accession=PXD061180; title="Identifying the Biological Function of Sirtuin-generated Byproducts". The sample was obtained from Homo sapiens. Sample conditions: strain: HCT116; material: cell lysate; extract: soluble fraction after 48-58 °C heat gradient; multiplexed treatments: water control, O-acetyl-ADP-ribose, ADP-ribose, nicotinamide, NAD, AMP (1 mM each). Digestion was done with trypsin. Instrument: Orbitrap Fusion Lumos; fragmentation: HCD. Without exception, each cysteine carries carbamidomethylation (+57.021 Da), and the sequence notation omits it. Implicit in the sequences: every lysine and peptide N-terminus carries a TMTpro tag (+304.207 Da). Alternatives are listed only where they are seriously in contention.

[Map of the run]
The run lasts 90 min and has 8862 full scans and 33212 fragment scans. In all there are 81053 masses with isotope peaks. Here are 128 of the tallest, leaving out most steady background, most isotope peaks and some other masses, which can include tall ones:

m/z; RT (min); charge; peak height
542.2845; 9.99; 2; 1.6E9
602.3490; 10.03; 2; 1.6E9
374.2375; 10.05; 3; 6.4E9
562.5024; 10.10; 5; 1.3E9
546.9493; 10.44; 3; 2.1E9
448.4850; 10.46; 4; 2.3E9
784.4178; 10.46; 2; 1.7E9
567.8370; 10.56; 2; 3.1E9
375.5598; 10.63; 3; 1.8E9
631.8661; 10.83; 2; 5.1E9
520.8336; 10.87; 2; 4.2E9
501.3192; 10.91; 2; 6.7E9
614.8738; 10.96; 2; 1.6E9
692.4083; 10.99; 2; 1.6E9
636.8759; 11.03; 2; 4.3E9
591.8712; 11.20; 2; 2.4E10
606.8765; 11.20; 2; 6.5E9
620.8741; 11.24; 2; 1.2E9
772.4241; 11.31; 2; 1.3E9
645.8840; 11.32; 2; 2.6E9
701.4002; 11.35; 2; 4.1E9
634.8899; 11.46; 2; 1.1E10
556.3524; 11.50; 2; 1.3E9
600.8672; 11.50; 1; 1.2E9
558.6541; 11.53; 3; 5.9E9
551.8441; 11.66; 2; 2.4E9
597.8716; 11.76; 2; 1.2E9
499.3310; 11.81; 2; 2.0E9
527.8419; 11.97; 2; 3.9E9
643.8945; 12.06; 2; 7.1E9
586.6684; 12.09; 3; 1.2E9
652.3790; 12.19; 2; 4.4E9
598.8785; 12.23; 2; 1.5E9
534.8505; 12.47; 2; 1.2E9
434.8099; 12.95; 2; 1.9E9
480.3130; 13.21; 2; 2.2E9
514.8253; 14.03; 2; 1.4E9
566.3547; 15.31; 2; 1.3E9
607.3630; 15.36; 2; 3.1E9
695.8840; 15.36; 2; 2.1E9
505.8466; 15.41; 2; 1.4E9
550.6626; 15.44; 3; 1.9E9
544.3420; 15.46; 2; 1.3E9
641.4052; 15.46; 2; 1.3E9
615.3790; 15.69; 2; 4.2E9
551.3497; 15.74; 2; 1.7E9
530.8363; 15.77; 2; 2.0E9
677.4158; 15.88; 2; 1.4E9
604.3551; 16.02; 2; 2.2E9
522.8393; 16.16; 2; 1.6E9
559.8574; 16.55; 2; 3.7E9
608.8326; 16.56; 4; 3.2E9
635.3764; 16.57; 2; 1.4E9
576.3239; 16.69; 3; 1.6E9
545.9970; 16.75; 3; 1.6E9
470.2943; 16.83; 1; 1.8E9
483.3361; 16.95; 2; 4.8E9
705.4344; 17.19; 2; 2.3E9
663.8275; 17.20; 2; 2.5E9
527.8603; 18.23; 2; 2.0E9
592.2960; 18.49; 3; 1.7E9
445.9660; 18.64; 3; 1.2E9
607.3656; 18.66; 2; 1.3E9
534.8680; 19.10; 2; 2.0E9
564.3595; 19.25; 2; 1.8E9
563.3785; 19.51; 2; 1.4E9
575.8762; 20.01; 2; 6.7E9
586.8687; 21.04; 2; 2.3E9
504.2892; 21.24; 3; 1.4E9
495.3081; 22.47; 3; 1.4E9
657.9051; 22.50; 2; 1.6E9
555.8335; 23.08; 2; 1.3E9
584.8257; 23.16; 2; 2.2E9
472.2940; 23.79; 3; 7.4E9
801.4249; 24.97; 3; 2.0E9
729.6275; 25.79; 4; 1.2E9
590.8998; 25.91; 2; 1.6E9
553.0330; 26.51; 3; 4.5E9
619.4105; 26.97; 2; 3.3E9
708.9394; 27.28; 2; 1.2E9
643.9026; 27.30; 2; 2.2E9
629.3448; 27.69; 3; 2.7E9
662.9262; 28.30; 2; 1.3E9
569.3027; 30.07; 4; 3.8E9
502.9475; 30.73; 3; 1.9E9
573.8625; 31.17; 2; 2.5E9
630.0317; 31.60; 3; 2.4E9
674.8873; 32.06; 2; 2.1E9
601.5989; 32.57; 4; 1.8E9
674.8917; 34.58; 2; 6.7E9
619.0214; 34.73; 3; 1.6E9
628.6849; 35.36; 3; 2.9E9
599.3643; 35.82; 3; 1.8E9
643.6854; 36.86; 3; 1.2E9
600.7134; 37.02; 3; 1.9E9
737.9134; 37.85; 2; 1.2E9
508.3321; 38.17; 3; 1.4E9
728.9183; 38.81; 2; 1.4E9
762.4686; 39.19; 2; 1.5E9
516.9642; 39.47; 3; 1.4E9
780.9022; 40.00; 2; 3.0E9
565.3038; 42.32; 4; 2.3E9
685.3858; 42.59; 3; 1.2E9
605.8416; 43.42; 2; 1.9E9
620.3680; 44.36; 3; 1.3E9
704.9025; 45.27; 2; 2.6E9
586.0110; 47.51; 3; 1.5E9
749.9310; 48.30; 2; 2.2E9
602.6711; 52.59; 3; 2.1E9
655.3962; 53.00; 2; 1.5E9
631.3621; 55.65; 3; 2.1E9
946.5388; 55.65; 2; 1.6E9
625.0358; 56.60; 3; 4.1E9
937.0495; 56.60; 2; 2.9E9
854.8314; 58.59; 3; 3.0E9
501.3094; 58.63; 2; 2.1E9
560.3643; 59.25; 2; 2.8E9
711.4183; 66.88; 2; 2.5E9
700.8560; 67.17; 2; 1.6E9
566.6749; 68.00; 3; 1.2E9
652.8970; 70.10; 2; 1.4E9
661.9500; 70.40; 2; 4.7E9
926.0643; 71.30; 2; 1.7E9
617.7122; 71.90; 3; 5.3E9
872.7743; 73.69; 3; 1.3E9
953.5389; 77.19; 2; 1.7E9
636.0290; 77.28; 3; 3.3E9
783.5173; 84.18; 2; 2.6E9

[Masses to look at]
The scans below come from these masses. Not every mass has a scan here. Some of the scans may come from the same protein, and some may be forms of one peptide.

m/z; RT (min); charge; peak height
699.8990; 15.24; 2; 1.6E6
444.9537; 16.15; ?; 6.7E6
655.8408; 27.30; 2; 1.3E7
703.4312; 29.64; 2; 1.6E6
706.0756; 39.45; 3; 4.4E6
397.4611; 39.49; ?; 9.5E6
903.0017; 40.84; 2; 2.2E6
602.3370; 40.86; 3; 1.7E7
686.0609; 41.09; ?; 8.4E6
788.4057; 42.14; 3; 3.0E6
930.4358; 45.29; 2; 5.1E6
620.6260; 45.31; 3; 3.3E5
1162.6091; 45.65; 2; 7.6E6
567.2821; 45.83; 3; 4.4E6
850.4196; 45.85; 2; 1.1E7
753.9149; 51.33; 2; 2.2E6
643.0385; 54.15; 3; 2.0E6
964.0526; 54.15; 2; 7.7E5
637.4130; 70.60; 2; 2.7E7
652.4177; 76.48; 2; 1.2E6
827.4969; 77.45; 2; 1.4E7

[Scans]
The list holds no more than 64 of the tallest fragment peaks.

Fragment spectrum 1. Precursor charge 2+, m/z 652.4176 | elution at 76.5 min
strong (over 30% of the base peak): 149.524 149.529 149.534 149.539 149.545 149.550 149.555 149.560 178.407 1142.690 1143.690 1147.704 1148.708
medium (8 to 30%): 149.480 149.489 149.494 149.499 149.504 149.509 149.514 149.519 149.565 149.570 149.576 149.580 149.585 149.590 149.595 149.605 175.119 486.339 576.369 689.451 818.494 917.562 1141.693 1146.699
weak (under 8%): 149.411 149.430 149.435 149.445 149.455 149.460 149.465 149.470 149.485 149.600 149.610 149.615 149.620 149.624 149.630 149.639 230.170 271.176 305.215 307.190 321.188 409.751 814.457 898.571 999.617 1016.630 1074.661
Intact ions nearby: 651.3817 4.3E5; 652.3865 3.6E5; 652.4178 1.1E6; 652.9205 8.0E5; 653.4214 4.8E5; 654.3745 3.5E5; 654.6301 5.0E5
Annotated peaks: {"175.119": "y1", "271.176": "y2-NH3", "305.215": "tag ion", "486.339": "y4", "576.369": "b3", "689.451": "b4", "818.494": "b5", "898.571": "y8", "917.562": "b6", "1016.630": "b7"}
Leading candidate: TGLIEVVLR (probable, 90%)
From: Phosphatidylinositol 4,5-bisphosphate 3-kinase catalytic subunit delta isoform (PIK3CD, O00329)

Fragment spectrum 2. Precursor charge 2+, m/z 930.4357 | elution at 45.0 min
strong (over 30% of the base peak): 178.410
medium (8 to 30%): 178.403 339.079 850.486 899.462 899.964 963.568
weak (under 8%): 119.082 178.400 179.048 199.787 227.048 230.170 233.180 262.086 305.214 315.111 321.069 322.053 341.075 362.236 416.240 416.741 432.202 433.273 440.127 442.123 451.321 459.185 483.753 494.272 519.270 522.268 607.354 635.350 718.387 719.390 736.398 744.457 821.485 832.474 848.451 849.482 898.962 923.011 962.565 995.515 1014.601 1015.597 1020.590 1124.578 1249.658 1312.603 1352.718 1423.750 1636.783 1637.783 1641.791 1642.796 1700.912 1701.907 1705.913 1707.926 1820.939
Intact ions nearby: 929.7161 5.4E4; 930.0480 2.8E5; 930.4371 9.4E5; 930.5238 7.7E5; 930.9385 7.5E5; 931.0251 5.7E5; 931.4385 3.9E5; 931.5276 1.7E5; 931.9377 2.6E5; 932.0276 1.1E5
Annotated peaks: {"179.048": "y1", "305.214": "tag ion", "321.069": "y2-H2O", "339.079": "y2", "362.236": "b1", "440.127": "y3", "494.272": "a2", "522.268": "b2", "607.354": "a3", "635.350": "b3", "718.387": "b4-H2O", "736.398": "b4", "821.485": "a5", "849.482": "b5", "850.486": "b5 M+1", "962.565": "b6"}
Leading candidate: GCITIIGGGDTATCC (secure, 99%)
From: Phosphoglycerate kinase 1 (PGK1, P00558)

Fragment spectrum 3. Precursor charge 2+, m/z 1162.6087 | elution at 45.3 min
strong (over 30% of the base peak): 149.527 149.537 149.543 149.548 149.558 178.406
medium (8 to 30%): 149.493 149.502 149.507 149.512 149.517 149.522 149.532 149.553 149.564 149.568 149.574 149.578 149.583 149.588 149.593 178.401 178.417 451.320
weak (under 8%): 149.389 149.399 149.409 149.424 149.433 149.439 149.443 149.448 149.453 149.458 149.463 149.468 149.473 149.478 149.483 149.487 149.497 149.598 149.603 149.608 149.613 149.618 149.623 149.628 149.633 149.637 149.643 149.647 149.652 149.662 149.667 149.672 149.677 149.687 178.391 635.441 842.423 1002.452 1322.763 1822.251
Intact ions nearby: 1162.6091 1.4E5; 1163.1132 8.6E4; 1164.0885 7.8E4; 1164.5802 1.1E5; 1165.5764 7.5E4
Annotated peaks: {"451.320": "y1", "635.441": "y3", "842.423": "b5", "1002.452": "b6", "1322.763": "y9"}
Leading candidate: SYGETCPGLEQYAIK (outside chance, 30%)
From: T-complex protein 1 subunit theta (CCT8, P50990), if the peptide is right

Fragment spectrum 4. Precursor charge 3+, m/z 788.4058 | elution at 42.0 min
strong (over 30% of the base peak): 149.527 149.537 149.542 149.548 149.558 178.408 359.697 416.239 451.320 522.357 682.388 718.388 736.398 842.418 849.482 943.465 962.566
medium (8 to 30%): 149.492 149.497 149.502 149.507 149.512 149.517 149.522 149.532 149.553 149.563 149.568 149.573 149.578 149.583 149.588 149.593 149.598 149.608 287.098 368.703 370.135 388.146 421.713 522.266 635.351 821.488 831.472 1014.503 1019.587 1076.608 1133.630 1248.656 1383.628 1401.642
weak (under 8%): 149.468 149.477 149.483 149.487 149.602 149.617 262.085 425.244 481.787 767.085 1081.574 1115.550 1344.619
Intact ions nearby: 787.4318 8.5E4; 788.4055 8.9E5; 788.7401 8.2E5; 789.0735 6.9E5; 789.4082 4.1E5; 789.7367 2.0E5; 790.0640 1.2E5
Against scan 2, this peptide measures about 503.34 Da heavier. The peaks in common include that scan's b2, b3, b4, b5 and b6. Moved by the same mass: scan 2's y1 to 682.388 (y3 here), y2 to 842.418 (y4 here), y3 to 943.465 (y5 here).
Annotated peaks: {"262.085": "int TC", "287.098": "int GGGD", "421.713": "y4++", "451.320": "y1", "522.266": "b2", "522.357": "y2", "635.351": "b3", "682.388": "y3", "718.388": "b4-H2O", "736.398": "b4", "821.488": "a5", "831.472": "b5-H2O", "842.418": "y4", "849.482": "b5", "943.465": "y5", "962.566": "b6", "1014.503": "y6", "1019.587": "b7", "1076.608": "b8", "1115.550": "y7", "1133.630": "b9", "1248.656": "b10", "1344.619": "y10", "1383.628": "y11-H2O", "1401.642": "y11"}
Leading candidate: GCITIIGGGDTATCCAK (secure, 99%)
From: Phosphoglycerate kinase 1 (PGK1, P00558)

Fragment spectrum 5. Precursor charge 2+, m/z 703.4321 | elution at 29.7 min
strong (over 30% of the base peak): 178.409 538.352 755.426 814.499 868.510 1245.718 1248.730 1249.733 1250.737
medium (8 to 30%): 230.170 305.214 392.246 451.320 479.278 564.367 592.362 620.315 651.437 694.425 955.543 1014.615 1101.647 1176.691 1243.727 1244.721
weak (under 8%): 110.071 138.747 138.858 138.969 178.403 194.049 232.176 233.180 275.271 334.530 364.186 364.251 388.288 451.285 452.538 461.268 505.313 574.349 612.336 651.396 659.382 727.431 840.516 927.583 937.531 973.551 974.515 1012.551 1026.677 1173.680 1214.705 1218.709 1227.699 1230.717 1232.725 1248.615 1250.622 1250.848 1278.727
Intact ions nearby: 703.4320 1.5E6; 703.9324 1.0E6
Annotated peaks: {"305.214": "tag ion", "364.186": "int SIY", "364.251": "a1", "392.246": "b1", "451.285": "a2", "451.320": "y1", "461.268": "b2-H2O", "479.278": "b2", "538.352": "y2", "564.367": "a3", "574.349": "b3-H2O", "592.362": "b3", "651.437": "y3", "694.425": "precursor-H2O++", "727.431": "a4", "755.426": "b4", "814.499": "y4", "840.516": "a5", "868.510": "b5", "927.583": "y5", "937.531": "b6-H2O", "955.543": "b6", "1014.615": "y6"}
Leading candidate: SSIYISK (secure, 99%)
From: UDP-glucose 6-dehydrogenase (UGDH, O60701)

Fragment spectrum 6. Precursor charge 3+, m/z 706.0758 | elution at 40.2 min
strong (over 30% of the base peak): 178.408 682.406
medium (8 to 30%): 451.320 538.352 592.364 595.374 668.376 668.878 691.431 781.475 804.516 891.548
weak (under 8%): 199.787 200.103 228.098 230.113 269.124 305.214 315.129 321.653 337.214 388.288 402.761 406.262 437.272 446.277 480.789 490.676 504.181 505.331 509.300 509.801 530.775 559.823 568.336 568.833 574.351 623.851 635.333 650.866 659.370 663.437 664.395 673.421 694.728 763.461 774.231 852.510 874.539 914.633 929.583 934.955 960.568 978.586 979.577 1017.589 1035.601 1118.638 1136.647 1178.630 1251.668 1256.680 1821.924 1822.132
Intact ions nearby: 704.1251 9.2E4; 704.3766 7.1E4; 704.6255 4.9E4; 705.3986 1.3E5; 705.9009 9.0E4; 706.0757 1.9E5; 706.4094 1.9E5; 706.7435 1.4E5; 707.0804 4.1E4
Annotated peaks: {"200.103": "int QA", "230.113": "int TQ", "305.214": "tag ion", "406.262": "b1", "451.320": "y1", "505.331": "b2", "538.352": "y2", "574.351": "b3-H2O", "592.364": "b3", "595.374": "y3", "663.437": "a4", "664.395": "y4-H2O", "673.421": "b4-H2O", "682.406": "y4", "691.431": "b4", "763.461": "y5-H2O", "781.475": "y5", "804.516": "b5", "852.510": "y6", "891.548": "b6", "960.568": "b7-H2O", "978.586": "b7", "1017.589": "b8-H2O", "1035.601": "b8", "1118.638": "b9-H2O", "1136.647": "b9"}
Leading candidate: TVSVLSSGTQAVSGSK (secure, 99%)
From: Methylosome protein WDR77 (WDR77, Q9BQA1)

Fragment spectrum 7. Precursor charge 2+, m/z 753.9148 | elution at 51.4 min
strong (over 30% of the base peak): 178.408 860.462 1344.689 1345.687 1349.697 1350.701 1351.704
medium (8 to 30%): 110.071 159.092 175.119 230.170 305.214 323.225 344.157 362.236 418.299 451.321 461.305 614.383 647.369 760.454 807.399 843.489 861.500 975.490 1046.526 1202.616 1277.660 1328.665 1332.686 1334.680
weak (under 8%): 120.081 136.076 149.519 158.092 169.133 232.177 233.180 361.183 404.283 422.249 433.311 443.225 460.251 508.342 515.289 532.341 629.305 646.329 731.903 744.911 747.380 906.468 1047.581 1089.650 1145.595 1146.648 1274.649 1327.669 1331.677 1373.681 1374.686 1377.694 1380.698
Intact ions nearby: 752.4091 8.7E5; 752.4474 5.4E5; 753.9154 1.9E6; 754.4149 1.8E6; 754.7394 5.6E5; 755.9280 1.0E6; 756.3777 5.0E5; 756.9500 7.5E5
Annotated peaks: {"158.092": "y1-NH3", "159.092": "immonium W", "175.119": "y1", "305.214": "tag ion", "344.157": "y3-NH3", "361.183": "y3", "362.236": "b1", "433.311": "a2", "443.225": "y4-NH3", "460.251": "y4", "461.305": "b2", "532.341": "b3", "629.305": "y5-NH3", "646.329": "y5", "647.369": "b4", "744.911": "precursor-H2O++", "747.380": "y6", "760.454": "b5", "843.489": "b6-H2O", "860.462": "y7", "861.500": "b6", "975.490": "y8", "1046.526": "y9", "1047.581": "b7", "1145.595": "y10", "1146.648": "b8"}
Leading candidate: GVADLTWVGER (secure, 99%)
From: Methylosome protein WDR77 (WDR77, Q9BQA1)

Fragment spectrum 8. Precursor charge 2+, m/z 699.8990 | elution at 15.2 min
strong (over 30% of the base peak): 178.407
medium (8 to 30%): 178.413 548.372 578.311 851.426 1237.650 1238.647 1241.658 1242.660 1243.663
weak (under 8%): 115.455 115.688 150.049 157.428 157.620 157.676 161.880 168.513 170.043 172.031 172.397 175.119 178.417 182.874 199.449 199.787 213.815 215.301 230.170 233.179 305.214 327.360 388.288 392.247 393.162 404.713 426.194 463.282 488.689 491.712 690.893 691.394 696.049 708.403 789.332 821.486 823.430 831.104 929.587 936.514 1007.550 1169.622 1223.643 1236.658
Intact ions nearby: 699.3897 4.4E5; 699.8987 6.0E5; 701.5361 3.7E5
Annotated peaks: {"305.214": "tag ion", "392.247": "b1", "463.282": "b2", "548.372": "y2", "578.311": "b3", "690.893": "precursor-H2O++", "691.394": "b4", "708.403": "y3", "821.486": "y4", "823.430": "a5", "851.426": "b5", "936.514": "y5", "1007.550": "y6"}
Leading candidate: SADLCPK (uncertain, 50%); alternatively SADCLPK (outside chance, 25%)
The peaks leave doubt about the order of one residue pair.

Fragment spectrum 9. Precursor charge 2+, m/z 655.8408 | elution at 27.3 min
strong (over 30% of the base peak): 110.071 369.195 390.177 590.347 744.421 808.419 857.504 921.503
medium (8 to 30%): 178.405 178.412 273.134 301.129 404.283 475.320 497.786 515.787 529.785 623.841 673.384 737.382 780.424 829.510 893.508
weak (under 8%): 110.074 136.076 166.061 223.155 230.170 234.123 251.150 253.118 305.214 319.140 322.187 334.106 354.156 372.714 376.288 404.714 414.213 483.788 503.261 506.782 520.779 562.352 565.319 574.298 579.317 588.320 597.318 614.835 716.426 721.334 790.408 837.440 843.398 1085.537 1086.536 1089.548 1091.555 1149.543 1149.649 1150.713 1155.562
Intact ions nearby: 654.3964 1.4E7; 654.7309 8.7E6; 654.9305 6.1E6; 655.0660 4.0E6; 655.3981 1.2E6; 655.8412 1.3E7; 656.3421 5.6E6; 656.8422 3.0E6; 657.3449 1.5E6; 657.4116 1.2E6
Annotated peaks: {"110.071": "immonium H", "136.076": "immonium Y", "223.155": "int LH-CO", "251.150": "int LH", "253.118": "y2", "273.134": "int HY-CO", "301.129": "int HY", "305.214": "tag ion", "322.187": "int ALH", "334.106": "int ADM(+15.99)", "376.288": "a1", "390.177": "y3", "404.283": "b1", "414.213": "int LHY", "475.320": "b2", "503.261": "y4", "520.779": "b7-H2O++", "529.785": "b7++", "562.352": "a3", "574.298": "y5", "590.347": "b3", "623.841": "precursor-CH4SO++", "673.384": "b4-CH4SO", "721.334": "y6", "737.382": "b4", "744.421": "b5-CH4SO", "780.424": "a5", "790.408": "b5-H2O", "808.419": "b5", "843.398": "y8-CH4SO", "857.504": "b6-CH4SO", "893.508": "a6", "921.503": "b6"}
Leading candidate: VADM(+15.99)ALHYA (secure, 99%)
From: T-complex protein 1 subunit theta (CCT8, P50990)

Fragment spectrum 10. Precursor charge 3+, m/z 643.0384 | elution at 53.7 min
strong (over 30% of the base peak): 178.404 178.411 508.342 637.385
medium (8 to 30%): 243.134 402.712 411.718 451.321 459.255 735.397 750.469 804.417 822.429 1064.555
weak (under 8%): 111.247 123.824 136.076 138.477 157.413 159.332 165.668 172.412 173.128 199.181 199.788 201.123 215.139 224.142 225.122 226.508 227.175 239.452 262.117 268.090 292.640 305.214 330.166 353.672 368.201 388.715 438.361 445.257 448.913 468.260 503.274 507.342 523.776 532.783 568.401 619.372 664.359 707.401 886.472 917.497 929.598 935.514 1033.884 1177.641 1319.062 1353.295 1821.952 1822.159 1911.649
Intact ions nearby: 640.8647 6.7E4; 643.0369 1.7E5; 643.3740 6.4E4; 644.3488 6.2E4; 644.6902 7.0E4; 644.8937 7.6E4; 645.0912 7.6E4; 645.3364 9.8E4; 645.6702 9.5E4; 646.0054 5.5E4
Annotated peaks: {"173.128": "int SL-CO", "199.181": "int LL-CO", "201.123": "int SL", "215.139": "int LE-CO", "225.122": "int LE-H2O", "227.175": "int LL", "243.134": "int LE", "305.214": "tag ion", "330.166": "int SLE", "451.321": "y1", "508.342": "y2", "619.372": "y3-H2O", "637.385": "y3", "664.359": "b5", "707.401": "a6", "735.397": "b6", "750.469": "y4", "804.417": "b7-H2O", "822.429": "b7", "917.497": "b8-H2O", "935.514": "b8", "1064.555": "b9", "1177.641": "b10"}
Leading candidate: STGGGASLELLEGK (secure, 99%)
From: Phosphoglycerate kinase 1 (PGK1, P00558) (or a close relative)

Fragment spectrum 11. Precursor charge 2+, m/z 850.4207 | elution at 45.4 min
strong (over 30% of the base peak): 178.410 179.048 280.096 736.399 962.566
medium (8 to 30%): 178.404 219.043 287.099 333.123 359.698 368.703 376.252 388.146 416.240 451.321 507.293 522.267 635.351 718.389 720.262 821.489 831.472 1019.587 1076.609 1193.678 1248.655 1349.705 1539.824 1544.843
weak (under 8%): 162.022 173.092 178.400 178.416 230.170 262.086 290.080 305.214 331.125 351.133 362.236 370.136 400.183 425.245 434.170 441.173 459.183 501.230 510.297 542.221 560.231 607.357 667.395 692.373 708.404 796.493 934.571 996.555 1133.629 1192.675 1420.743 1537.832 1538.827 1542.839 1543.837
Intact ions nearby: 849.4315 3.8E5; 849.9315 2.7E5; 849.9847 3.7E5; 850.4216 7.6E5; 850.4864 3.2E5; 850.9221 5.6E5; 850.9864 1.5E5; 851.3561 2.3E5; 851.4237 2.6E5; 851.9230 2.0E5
Compared with scan 2, this peptide measures about 160.03 Da lighter. Shared peaks include that scan's b1, b2, b3, b4, b6 and y1. Shifted by that mass: that scan's y3 to 280.096 (y2 here).
Annotated peaks: {"173.092": "int TA", "179.048": "y1", "262.086": "y2-H2O", "280.096": "y2", "287.099": "int GGGD", "305.214": "tag ion", "331.125": "int GGDT", "333.123": "y3-H2O", "351.133": "y3", "362.236": "b1", "434.170": "y4-H2O", "522.267": "b2", "607.357": "a3", "635.351": "b3", "708.404": "a4", "718.389": "b4-H2O", "720.262": "y8-H2O", "736.399": "b4", "831.472": "b5-H2O", "934.571": "a6", "962.566": "b6", "1019.587": "b7", "1076.609": "b8", "1133.629": "b9", "1248.655": "b10", "1349.705": "b11", "1420.743": "b12"}
Leading candidate: GCITIIGGGDTATC (secure, 99%)
From: Phosphoglycerate kinase 1 (PGK1, P00558)

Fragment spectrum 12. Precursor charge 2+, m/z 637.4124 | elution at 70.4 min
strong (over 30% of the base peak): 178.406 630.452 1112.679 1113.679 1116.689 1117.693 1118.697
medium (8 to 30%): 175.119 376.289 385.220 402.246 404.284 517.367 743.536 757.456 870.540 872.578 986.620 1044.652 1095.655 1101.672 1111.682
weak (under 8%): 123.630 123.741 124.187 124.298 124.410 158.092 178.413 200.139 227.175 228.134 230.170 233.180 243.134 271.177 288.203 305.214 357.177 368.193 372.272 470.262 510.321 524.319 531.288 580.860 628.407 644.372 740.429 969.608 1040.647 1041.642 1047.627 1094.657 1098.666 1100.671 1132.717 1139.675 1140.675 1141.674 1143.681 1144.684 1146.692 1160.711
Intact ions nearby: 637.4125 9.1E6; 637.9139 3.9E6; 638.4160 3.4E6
Annotated peaks: {"158.092": "y1-NH3", "175.119": "y1", "271.177": "y2-NH3", "288.203": "y2", "305.214": "tag ion", "357.177": "int LEN", "376.289": "a1", "385.220": "y3-NH3", "402.246": "y3", "404.284": "b1", "470.262": "int LLEN", "517.367": "b2", "531.288": "y4", "628.407": "precursor-H2O++", "630.452": "b3", "644.372": "y5", "740.429": "y6-NH3", "743.536": "b4", "757.456": "y6", "870.540": "y7", "872.578": "b5", "986.620": "b6"}
Leading candidate: VILLENLR (secure, 99%)
From: Phosphoglycerate kinase 1 (PGK1, P00558) (or a close relative)

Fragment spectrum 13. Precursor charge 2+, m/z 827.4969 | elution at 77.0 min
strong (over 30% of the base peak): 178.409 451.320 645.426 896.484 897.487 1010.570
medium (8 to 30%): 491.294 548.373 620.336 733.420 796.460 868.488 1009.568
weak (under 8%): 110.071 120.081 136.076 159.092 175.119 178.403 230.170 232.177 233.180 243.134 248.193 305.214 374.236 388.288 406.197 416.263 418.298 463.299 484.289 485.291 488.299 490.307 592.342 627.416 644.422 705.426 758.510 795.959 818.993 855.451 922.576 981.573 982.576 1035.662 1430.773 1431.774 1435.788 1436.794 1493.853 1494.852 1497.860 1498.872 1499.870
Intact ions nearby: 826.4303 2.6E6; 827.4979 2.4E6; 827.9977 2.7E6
Annotated peaks: {"136.076": "immonium Y", "159.092": "immonium W", "243.134": "int EL", "305.214": "tag ion", "406.197": "int ELY", "451.320": "y1", "463.299": "a1", "491.294": "b1", "548.373": "y2", "592.342": "a2", "620.336": "b2", "627.416": "y3-H2O", "645.426": "y3", "705.426": "a3", "733.420": "b3", "758.510": "y4", "868.488": "a4", "896.484": "b4", "981.573": "a5", "1009.568": "b5"}
Leading candidate: WELYIPPK (secure, 99%)
From: 1,4-alpha-glucan-branching enzyme (GBE1, Q04446)

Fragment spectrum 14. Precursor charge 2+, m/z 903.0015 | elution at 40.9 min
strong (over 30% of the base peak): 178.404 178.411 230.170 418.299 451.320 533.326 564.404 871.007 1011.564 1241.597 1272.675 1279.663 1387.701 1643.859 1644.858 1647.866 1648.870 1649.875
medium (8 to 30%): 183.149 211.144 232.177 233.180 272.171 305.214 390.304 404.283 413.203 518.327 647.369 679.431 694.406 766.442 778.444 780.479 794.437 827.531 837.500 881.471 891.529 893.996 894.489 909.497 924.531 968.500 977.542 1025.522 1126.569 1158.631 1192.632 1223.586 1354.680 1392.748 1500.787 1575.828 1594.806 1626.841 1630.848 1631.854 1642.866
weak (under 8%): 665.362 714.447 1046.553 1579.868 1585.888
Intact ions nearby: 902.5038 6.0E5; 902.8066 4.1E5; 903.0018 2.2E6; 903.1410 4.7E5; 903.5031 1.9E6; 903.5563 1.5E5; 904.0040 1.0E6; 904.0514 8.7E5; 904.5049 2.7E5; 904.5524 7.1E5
Annotated peaks: {"305.214": "tag ion", "390.304": "a1", "418.299": "b1", "451.320": "y1", "533.326": "b2", "564.404": "y2", "647.369": "b3", "679.431": "y3", "766.442": "a4", "780.479": "y4", "794.437": "b4", "837.500": "y5", "881.471": "b5", "893.996": "precursor-H2O++", "894.489": "precursor-NH3++", "924.531": "y6", "968.500": "b6", "1011.564": "y7", "1025.522": "b7", "1126.569": "b8", "1158.631": "y8", "1223.586": "b9-H2O", "1241.597": "b9", "1272.675": "y9", "1354.680": "b10", "1387.701": "y10"}
Leading candidate: IDNFSSGTDIK (secure, 99%)
From: Serine/threonine-protein phosphatase 2A regulatory subunit B'' subunit alpha (PPP2R3A, Q06190)

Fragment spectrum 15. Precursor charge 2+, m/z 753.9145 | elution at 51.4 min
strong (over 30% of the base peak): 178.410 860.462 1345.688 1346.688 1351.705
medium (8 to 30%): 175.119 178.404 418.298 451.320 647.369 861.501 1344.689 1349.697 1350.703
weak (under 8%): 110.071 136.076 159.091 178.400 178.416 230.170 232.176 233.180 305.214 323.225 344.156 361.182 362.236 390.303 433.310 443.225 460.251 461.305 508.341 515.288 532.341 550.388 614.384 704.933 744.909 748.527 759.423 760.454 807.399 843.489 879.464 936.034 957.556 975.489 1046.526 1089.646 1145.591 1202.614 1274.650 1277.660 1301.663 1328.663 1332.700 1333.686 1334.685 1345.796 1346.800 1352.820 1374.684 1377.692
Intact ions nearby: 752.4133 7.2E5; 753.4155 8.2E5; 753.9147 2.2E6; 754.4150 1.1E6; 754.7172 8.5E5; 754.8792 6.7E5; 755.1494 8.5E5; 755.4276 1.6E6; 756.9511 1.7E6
Same precursor as scan 7 and at about the same time. Recurring here: that scan's b6, y1, y3, y4, y7, y8, y9 and y10.
Annotated peaks: {"159.091": "immonium W", "175.119": "y1", "305.214": "tag ion", "344.156": "y3-NH3", "361.182": "y3", "362.236": "b1", "433.310": "a2", "443.225": "y4-NH3", "460.251": "y4", "461.305": "b2", "532.341": "b3", "647.369": "b4", "744.909": "precursor-H2O++", "760.454": "b5", "843.489": "b6-H2O", "860.462": "y7", "861.501": "b6", "975.489": "y8", "1046.526": "y9", "1145.591": "y10", "1332.700": "b10"}
Leading candidate: GVADLTWVGER (secure, 99%)
From: Methylosome protein WDR77 (WDR77, Q9BQA1)

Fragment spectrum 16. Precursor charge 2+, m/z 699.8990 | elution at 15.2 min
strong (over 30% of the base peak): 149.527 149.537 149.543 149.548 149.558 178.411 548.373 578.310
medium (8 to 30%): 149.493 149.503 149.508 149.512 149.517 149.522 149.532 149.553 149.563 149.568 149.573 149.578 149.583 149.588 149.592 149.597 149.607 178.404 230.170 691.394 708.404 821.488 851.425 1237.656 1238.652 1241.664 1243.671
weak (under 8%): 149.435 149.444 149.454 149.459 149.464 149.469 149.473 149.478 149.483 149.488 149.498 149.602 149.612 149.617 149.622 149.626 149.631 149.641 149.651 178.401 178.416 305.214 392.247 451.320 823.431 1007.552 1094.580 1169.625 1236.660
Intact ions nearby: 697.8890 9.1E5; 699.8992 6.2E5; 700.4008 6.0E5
Annotated peaks: no ion series assigned
Leading candidate: no peptide assigned

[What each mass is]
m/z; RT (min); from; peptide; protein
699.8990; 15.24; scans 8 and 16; SADLCPK (only a guess); -
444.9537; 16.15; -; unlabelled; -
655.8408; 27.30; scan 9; VADM(+15.99)ALHYA; CCT8
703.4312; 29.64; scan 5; SSIYISK; UGDH
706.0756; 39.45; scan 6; TVSVLSSGTQAVSGSK; WDR77
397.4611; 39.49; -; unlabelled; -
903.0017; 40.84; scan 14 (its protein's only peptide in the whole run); IDNFSSGTDIK; PPP2R3A (rests on one peptide)
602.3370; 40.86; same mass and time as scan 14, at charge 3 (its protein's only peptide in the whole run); IDNFSSGTDIK; PPP2R3A (rests on one peptide)
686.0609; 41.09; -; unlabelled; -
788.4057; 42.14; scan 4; GCITIIGGGDTATCCAK; PGK1
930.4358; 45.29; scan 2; GCITIIGGGDTATCC; PGK1
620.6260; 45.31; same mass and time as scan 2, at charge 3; GCITIIGGGDTATCC; PGK1
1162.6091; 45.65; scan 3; SYGETCPGLEQYAIK (only a guess); CCT8, if the peptide is right
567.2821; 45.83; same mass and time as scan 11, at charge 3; GCITIIGGGDTATC; PGK1
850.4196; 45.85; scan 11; GCITIIGGGDTATC; PGK1
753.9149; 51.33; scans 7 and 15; GVADLTWVGER; WDR77
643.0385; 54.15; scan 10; STGGGASLELLEGK; PGK1 (or a close relative)
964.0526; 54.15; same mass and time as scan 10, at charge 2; STGGGASLELLEGK; PGK1 (or a close relative)
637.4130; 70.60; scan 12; VILLENLR; PGK1 (or a close relative)
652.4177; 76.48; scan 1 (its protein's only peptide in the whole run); TGLIEVVLR; PIK3CD (rests on one peptide)
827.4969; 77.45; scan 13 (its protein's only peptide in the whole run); WELYIPPK; GBE1 (rests on one peptide)

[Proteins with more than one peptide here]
- Scans 2, 4, 10, 11 and 12: 5 peptides of Phosphoglycerate kinase 1 (PGK1, P00558). These scans cover residues 116-123, 366-382 and 393-406 of its 417 residues. 2 of the peptides could also come from a close relative.
- Scans 6, 7 and 15: 2 peptides of Methylosome protein WDR77 (WDR77, Q9BQA1). These scans cover residues 82-92 and 130-145 of its 342 residues.